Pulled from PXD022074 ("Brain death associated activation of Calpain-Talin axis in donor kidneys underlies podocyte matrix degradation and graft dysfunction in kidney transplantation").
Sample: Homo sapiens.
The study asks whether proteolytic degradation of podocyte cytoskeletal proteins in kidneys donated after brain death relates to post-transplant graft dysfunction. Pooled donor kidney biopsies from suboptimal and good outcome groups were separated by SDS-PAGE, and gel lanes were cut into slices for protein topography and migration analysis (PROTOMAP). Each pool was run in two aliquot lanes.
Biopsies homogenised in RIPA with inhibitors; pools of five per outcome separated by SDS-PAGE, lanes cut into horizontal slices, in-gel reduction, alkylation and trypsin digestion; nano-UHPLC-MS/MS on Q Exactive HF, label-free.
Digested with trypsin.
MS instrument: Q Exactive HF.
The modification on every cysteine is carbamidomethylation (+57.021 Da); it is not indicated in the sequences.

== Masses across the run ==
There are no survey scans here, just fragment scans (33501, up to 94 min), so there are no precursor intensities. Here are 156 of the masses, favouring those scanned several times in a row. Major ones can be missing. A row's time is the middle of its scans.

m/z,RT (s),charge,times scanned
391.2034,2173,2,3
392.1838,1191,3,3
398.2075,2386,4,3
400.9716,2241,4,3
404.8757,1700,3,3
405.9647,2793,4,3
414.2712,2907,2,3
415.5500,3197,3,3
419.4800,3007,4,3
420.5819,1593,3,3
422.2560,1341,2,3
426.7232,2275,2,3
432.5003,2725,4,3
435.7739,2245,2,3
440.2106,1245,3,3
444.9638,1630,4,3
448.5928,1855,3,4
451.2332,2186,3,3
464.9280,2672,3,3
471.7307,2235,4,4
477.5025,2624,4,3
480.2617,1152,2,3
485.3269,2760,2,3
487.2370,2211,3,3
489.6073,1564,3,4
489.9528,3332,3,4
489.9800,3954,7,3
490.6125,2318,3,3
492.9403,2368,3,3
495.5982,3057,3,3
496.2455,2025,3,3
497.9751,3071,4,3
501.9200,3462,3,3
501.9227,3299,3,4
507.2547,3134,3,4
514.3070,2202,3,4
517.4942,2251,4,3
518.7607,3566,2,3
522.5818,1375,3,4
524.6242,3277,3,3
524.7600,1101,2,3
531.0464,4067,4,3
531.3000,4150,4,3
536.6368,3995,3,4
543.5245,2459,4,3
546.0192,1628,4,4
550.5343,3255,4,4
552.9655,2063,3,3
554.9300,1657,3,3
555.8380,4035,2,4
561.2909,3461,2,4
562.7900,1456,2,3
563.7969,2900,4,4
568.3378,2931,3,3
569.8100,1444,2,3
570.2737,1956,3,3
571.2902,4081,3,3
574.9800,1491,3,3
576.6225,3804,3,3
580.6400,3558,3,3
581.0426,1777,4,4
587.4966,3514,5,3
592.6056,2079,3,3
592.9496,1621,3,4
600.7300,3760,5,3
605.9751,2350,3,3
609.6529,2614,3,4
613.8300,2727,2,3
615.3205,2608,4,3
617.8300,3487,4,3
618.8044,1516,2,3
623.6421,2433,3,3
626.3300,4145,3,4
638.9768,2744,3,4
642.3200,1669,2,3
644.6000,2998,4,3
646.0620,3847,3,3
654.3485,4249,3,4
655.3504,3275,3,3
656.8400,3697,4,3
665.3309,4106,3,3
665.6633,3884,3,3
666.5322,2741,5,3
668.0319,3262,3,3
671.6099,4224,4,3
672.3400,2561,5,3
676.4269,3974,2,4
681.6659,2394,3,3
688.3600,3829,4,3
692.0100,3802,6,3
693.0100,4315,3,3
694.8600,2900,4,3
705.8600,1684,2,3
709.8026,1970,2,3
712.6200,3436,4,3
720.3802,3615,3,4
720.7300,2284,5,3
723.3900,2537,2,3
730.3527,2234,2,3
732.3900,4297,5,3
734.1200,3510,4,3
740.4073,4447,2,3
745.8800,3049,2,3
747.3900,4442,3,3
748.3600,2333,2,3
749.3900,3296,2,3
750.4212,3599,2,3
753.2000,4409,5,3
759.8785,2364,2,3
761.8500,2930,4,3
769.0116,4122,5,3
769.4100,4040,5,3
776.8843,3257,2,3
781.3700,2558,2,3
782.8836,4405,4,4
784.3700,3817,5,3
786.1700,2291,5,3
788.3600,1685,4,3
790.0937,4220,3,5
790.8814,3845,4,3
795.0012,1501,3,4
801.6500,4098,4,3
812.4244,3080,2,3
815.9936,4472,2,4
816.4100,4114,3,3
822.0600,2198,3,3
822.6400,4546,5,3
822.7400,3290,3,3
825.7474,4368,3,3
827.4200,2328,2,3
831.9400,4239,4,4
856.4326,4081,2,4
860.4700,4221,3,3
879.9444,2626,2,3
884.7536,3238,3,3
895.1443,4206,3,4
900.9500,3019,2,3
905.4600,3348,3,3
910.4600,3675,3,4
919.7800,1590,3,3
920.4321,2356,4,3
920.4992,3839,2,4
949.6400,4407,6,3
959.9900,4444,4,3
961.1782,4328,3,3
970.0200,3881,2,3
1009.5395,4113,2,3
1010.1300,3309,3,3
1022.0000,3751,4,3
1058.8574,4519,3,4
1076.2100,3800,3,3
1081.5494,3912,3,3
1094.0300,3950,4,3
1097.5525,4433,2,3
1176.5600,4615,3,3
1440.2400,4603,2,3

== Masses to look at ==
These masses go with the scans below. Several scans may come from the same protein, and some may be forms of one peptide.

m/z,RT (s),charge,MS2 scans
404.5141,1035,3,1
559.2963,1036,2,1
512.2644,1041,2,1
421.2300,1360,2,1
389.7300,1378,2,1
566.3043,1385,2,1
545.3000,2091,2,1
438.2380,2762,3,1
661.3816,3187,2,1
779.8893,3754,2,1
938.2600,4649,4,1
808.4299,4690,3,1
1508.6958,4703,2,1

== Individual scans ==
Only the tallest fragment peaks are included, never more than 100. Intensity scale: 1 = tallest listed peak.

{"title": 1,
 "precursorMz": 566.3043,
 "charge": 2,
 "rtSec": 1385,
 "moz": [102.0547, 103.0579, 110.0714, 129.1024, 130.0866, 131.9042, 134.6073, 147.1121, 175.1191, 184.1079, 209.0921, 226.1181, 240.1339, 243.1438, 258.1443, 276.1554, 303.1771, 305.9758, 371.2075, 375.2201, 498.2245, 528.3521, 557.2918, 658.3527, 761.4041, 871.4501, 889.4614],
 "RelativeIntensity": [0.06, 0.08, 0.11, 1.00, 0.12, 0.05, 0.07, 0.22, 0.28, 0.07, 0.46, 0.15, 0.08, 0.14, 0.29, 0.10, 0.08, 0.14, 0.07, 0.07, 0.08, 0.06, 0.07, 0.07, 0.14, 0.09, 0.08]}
Fragment annotation: 129.1024 -> y1-H2O+; 258.1443 -> y2-H2O+; 147.1121 -> y1+; 226.1181 -> b2-NH3+; 761.4041 -> y7+; 243.1438 -> b2+; 130.0866 -> y1-NH3+; 276.1554 -> y2+; 871.4501 -> y8-H2O+; 889.4614 -> y8+; 371.2075 -> b3+; 557.2918 -> p-H2O++; 375.2201 -> y3+; 102.0547 -> immonium E
Rank 1: NKQSLDAVEK
Confidence: 0.99
Runners-up: nothing close

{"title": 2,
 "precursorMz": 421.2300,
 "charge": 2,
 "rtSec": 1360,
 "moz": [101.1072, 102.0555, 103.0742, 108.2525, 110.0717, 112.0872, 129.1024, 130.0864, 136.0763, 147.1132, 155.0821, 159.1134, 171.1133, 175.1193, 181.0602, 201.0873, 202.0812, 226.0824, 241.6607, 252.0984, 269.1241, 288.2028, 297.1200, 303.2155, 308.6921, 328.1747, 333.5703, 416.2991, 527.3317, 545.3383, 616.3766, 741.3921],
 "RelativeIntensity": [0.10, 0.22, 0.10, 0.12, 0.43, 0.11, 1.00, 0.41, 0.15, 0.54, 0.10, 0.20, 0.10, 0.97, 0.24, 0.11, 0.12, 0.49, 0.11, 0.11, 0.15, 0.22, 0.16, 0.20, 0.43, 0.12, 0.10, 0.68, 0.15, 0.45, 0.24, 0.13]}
Fragment annotation: 129.1024 -> y1-H2O+; 416.2991 -> y3+; 147.1132 -> y1+; 226.0824 -> b2+; 545.3383 -> y4+; 308.6921 -> y5++; 130.0864 -> y1-NH3+; 616.3766 -> y5+; 102.0555 -> immonium E; 303.2155 -> y2+; 297.1200 -> b3+; 269.1241 -> a3+; 527.3317 -> y4-H2O+; 201.0873 -> AE internal; 112.0872 -> immonium R-NH3; 101.1072 -> immonium K
Rank 1: (-17.03)-QNAELRK
Confidence: 0.99
Runners-up: nothing close

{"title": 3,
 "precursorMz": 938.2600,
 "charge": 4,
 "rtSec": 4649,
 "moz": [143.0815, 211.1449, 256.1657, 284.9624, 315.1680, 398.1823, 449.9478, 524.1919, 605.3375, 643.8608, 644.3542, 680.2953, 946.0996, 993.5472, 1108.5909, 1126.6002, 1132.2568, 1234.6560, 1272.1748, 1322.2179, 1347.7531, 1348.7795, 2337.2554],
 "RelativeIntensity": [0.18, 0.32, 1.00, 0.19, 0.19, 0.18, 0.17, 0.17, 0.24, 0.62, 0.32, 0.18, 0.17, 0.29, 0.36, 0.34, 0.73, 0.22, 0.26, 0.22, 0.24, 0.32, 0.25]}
Fragment annotation: 256.1657 -> b3+; 1132.2568 -> y32+++; 643.8608 -> y12++; 1108.5909 -> y20++; 211.1449 -> PL internal; 644.3542 -> b14-H2O++; 1272.1748 -> y23++; 143.0815 -> b2+
Rank 1: AALVPAAAGFHTVVIDCAPLLFLDAAGVSTLQDLRR with an M+1 precursor
Confidence: 0.60
Runners-up: nothing close

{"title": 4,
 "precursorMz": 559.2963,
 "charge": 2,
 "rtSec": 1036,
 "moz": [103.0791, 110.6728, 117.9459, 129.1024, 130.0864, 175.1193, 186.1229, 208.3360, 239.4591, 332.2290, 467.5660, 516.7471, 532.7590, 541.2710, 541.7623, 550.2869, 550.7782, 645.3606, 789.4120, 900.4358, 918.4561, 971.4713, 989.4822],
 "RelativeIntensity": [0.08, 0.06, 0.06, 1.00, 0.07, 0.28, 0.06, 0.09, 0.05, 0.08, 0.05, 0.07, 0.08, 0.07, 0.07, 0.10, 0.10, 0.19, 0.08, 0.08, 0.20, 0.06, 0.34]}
Fragment annotation: 129.1024 -> y1-H2O+; 989.4822 -> y10+; 918.4561 -> y9+; 645.3606 -> y6+; 550.7782 -> p-NH3++; 550.2869 -> p-H2O++; 789.4120 -> y8+; 332.2290 -> y3+; 900.4358 -> y9-H2O+; 130.0864 -> y1-NH3+; 971.4713 -> b10+
Rank 1: KAEGSPSEGKK
Confidence: 0.99
Runners-up: nothing close

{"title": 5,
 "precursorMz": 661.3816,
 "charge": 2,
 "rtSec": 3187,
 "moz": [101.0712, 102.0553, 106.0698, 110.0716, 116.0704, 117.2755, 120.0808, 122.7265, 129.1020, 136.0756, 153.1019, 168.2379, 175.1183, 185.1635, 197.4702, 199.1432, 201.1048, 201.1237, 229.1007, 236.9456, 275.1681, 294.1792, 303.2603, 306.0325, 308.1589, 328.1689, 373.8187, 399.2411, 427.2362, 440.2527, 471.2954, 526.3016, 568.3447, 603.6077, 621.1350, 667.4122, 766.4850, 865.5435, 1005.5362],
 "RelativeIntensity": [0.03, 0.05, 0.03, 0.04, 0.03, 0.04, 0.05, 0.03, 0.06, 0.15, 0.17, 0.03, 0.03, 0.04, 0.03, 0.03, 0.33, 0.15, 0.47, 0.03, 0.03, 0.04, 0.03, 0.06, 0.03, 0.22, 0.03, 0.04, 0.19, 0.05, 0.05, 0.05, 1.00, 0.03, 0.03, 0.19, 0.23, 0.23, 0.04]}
Fragment annotation: 568.3447 -> y6+; 229.1007 -> PM internal; 201.1048 -> PM-CO internal; 865.5435 -> y9+; 766.4850 -> y8+; 328.1689 -> VPM internal; 667.4122 -> y7+; 427.2362 -> VPMV internal; 201.1237 -> a2+; 129.1020 -> y1-H2O+; 526.3016 -> PMVVV internal; 471.2954 -> y5+; 102.0553 -> a1+; 294.1792 -> VPP internal; 308.1589 -> b3-H2O+; 199.1432 -> VV internal; 275.1681 -> y3+
Rank 1: EVPMVVVPPVGAK
Confidence: 0.99
Runners-up: nothing close

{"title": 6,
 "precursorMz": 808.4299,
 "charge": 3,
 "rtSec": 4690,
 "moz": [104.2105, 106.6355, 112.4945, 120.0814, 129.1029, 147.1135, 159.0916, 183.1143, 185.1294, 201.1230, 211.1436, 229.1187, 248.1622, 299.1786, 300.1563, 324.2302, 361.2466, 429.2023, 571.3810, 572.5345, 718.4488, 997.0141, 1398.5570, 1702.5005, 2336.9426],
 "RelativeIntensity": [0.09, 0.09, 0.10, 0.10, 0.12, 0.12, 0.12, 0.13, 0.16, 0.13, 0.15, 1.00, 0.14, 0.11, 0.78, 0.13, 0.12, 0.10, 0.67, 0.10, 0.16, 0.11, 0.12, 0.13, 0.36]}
Fragment annotation: 229.1187 -> b2+; 300.1563 -> b3+; 571.3810 -> y5+; 185.1294 -> AL internal; 718.4488 -> y6+; 211.1436 -> PL internal; 248.1622 -> y2+; 324.2302 -> PLL internal; 201.1230 -> a2+; 129.1029 -> y1-H2O+; 147.1135 -> y1+; 159.0916 -> immonium W; 361.2466 -> y3+; 997.0141 -> y16-H2O++; 429.2023 -> DALE internal; 120.0814 -> immonium F
Rank 1: LDALEWESCFNKVLFPLLTK
Confidence: 0.90
Runners-up: nothing close

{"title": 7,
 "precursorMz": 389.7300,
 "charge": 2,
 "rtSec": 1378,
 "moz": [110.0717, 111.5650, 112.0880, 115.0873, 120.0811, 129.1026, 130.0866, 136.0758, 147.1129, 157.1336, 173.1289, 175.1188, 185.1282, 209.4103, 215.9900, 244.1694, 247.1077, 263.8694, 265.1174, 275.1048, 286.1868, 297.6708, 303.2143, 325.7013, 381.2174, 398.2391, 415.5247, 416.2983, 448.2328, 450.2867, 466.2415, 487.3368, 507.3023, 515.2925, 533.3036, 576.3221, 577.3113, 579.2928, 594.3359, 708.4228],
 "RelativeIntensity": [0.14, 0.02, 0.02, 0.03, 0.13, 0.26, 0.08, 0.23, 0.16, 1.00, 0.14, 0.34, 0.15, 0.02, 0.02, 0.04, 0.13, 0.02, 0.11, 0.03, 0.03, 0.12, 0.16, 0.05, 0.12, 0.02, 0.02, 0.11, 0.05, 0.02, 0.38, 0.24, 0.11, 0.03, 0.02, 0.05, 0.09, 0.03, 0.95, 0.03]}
Fragment annotation: 157.1336 -> a2+; 594.3359 -> y5+; 129.1026 -> y1-H2O+; 147.1129 -> y1+; 303.2143 -> y2+; 185.1282 -> b2+; 120.0811 -> immonium F; 381.2174 -> p-NH3++; 297.6708 -> y5++; 507.3023 -> y4+; 577.3113 -> y5-NH3+; 130.0866 -> y1-NH3+; 448.2328 -> SGFR internal; 576.3221 -> y5-H2O+; 286.1868 -> y2-NH3+; 450.2867 -> y3+; 112.0880 -> immonium R-NH3
Rank 1: AISGFRK
Confidence: 0.90
Runners-up: nothing close

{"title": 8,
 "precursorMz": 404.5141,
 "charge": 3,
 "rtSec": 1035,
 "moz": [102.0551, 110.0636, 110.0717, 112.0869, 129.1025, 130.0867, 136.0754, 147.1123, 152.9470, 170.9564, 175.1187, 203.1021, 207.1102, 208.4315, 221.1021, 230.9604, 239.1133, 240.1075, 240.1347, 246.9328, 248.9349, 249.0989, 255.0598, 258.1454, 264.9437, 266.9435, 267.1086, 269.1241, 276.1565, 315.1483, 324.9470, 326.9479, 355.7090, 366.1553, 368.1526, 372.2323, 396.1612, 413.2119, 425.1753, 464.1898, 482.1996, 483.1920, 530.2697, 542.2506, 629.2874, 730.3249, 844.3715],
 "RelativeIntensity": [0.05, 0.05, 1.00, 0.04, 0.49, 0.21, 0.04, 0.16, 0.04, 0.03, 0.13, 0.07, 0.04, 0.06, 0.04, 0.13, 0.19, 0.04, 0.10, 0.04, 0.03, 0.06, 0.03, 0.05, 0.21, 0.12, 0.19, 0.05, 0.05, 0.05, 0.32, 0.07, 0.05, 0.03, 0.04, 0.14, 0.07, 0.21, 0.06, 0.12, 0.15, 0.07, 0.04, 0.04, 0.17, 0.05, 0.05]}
Fragment annotation: 110.0717 -> immonium H; 129.1025 -> y1-H2O+; 413.2119 -> y3+; 130.0867 -> y1-NH3+; 267.1086 -> EH internal; 239.1133 -> b2+; 629.2874 -> y5+; 147.1123 -> y1+; 482.1996 -> b5+; 464.1898 -> b5-H2O+; 425.1753 -> b4+; 249.0989 -> EH-H2O internal; 258.1454 -> y2-H2O+; 102.0551 -> immonium E; 276.1565 -> y2+; 730.3249 -> y6+; 844.3715 -> y8+; 315.1483 -> y5++; 542.2506 -> y4+; 207.1102 -> y3++; 221.1021 -> b2-H2O+; 368.1526 -> b3+
Rank 1: HTEGGTSEHEK
Confidence: 0.99
Runners-up: nothing close

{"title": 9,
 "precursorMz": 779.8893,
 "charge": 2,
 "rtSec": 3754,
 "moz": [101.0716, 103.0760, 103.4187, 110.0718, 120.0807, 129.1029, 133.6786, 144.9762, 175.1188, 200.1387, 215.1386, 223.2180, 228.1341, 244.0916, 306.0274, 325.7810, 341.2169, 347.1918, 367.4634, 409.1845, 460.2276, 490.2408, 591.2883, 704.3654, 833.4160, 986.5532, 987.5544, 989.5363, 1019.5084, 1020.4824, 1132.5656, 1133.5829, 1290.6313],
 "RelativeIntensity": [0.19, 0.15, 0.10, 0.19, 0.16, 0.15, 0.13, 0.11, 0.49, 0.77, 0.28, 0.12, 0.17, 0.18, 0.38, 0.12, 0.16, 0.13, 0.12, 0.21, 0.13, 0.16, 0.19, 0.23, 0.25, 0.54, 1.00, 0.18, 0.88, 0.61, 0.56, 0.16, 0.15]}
Fragment annotation: 1019.5084 -> y7+; 1132.5656 -> y8+; 175.1188 -> y1+; 833.4160 -> y6+; 704.3654 -> y5+; 409.1845 -> b6-H2O+; 591.2883 -> y4+; 490.2408 -> y3+; 1290.6313 -> y10+
Rank 1: GGGPSALWEITWER
Confidence: 0.99
Runners-up: nothing close

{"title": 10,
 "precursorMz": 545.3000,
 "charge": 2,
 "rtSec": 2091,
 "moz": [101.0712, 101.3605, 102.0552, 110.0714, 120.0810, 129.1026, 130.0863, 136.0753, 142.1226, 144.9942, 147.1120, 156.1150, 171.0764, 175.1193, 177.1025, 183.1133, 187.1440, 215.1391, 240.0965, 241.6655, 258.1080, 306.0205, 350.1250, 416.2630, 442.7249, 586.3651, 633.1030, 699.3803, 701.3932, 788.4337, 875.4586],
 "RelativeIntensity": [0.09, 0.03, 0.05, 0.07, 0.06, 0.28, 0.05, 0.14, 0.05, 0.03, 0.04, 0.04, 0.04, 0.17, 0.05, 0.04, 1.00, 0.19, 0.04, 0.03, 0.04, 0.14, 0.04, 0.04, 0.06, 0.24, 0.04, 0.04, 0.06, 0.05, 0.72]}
Fragment annotation: 187.1440 -> a2+; 875.4586 -> y8+; 586.3651 -> y5+; 215.1391 -> b2+; 175.1193 -> y1+; 101.0712 -> immonium Q; 701.3932 -> y6+; 788.4337 -> y7+; 416.2630 -> y3+
Rank 1: TISSDAVLQR
Confidence: 0.99
Runners-up: nothing close

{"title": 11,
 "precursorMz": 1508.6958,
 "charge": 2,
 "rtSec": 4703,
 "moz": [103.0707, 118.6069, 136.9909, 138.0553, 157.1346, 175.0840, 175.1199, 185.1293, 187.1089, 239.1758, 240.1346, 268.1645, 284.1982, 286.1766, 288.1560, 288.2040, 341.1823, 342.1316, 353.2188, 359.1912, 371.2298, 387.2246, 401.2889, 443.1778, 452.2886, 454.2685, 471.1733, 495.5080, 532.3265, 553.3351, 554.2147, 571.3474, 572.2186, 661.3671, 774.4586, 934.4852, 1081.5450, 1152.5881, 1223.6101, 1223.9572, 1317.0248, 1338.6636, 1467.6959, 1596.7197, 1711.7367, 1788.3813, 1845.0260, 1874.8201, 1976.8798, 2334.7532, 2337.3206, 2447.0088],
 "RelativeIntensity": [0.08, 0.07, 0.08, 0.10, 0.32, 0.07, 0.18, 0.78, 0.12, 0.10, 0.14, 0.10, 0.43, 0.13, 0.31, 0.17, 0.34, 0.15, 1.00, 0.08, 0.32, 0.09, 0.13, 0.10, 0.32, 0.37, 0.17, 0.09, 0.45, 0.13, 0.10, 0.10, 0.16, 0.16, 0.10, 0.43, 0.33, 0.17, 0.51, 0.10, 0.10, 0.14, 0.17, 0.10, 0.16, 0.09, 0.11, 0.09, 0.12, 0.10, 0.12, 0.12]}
Fragment annotation: 353.2188 -> b4-H2O+; 185.1293 -> b2+; 1223.6101 -> y10+; 532.3265 -> y4+; 934.4852 -> y7+; 284.1982 -> b3+; 1081.5450 -> y8+; 371.2298 -> b4+; 157.1346 -> a2+; 452.2886 -> b5-H2O+; 288.1560 -> SVT internal; 175.1199 -> y1+; 471.1733 -> PDEE internal; 1467.6959 -> y12+; 1152.5881 -> y9+; 288.2040 -> y2+; 661.3671 -> y5+; 1711.7367 -> y14+; 572.2186 -> PDEET internal; 342.1316 -> PDE internal; 1338.6636 -> y11+; 401.2889 -> y3+; 286.1766 -> VSV internal; 553.3351 -> b6-H2O+; 187.1089 -> VS internal; 443.1778 -> TPDE internal; 571.3474 -> b6+; 268.1645 -> VSV-H2O internal; 1596.7197 -> y13+; 774.4586 -> y6+; 387.2246 -> VSVT internal; 1874.8201 -> y15+
Rank 1: ALVSVTPDEETYDEEDAAFCLEMLLR
Confidence: 0.99
Runners-up: nothing close

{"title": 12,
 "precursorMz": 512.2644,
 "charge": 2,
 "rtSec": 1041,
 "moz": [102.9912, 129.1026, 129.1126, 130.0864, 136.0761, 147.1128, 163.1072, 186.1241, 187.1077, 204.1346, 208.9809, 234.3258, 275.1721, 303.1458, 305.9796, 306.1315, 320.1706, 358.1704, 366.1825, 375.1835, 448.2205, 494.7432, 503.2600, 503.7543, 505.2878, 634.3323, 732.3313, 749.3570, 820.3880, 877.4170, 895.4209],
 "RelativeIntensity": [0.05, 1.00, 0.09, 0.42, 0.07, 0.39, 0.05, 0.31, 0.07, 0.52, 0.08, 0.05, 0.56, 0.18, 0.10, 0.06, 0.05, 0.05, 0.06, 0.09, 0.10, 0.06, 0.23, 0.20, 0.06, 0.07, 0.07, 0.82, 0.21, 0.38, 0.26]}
Fragment annotation: 129.1026 -> y1-H2O+; 749.3570 -> b6+; 275.1721 -> y3+; 204.1346 -> y2+; 130.0864 -> y1-NH3+; 147.1128 -> y1+; 877.4170 -> b8+; 186.1241 -> y2-H2O+; 503.2600 -> p-H2O++; 820.3880 -> b7+; 503.7543 -> p-NH3++; 303.1458 -> b2-NH3+; 129.1126 -> immonium R; 375.1835 -> b6++; 136.0761 -> immonium Y; 187.1077 -> y2-NH3+; 634.3323 -> b5+; 732.3313 -> b6-NH3+; 366.1825 -> b6-H2O++; 505.2878 -> b4+; 320.1706 -> b2+
Rank 1: YRGKEDAGK
Confidence: 0.99
Runners-up: nothing close

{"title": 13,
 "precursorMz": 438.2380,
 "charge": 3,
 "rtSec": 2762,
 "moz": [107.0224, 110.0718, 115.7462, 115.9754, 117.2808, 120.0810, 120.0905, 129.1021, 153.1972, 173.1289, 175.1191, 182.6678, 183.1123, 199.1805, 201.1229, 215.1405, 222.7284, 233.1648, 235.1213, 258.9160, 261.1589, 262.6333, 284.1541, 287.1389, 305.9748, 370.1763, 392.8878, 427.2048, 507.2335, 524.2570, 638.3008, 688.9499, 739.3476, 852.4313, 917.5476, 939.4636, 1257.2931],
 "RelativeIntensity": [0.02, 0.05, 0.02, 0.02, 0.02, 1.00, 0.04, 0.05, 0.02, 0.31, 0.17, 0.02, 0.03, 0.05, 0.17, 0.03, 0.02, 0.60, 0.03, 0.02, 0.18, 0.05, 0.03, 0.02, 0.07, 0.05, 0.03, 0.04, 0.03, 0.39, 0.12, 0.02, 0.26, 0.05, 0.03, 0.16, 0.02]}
Fragment annotation: 120.0810 -> immonium F; 233.1648 -> a2+; 524.2570 -> y4+; 173.1289 -> IS-CO internal; 739.3476 -> y6+; 261.1589 -> b2+; 175.1191 -> y1+; 201.1229 -> IS internal; 939.4636 -> y8+; 638.3008 -> y5+; 262.6333 -> y4++; 852.4313 -> y7+; 110.0718 -> immonium H; 370.1763 -> y6++; 427.2048 -> y3+; 215.1405 -> LT internal; 507.2335 -> y4-NH3+; 183.1123 -> IS-H2O internal
Rank 1: FLISLTNPHDR
Confidence: 0.99
Runners-up: nothing close

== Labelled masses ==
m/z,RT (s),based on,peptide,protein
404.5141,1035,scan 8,HTEGGTSEHEK,ARHGEF11
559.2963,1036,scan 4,KAEGSPSEGKK,RRBP1
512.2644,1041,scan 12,YRGKEDAGK,RER1
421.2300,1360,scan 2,(-17.03)-QNAELRK,ROCK2
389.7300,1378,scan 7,AISGFRK,GBF1
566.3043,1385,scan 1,NKQSLDAVEK,CPT1A
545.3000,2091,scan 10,TISSDAVLQR,LLGL2
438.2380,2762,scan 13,FLISLTNPHDR,GBF1
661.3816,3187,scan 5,EVPMVVVPPVGAK,RRBP1
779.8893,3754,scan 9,GGGPSALWEITWER,GBF1
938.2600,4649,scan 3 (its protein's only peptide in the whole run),AALVPAAAGFHTVVIDCAPLLFLDAAGVSTLQDLRR with an M+1 precursor (uncertain),"SLC26A1, if the peptide is right (rests on one peptide)"
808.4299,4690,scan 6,LDALEWESCFNKVLFPLLTK,GBF1
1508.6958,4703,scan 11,ALVSVTPDEETYDEEDAAFCLEMLLR,GBF1

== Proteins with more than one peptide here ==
- Scans 4 and 5: 2 peptides of Ribosome-binding protein 1 (RRBP1, Q9P2E9). These scans cover residues 176-188 and 569-579 of its 1410 residues.
- Scans 6, 7, 9, 11 and 13: 5 peptides of Golgi-specific brefeldin A-resistance guanine nucleotide exchange factor 1 (GBF1, Q92538). These scans cover residues 411-421, 955-961, 1138-1163, 1581-1600 and 1692-1705 of its 1860 residues.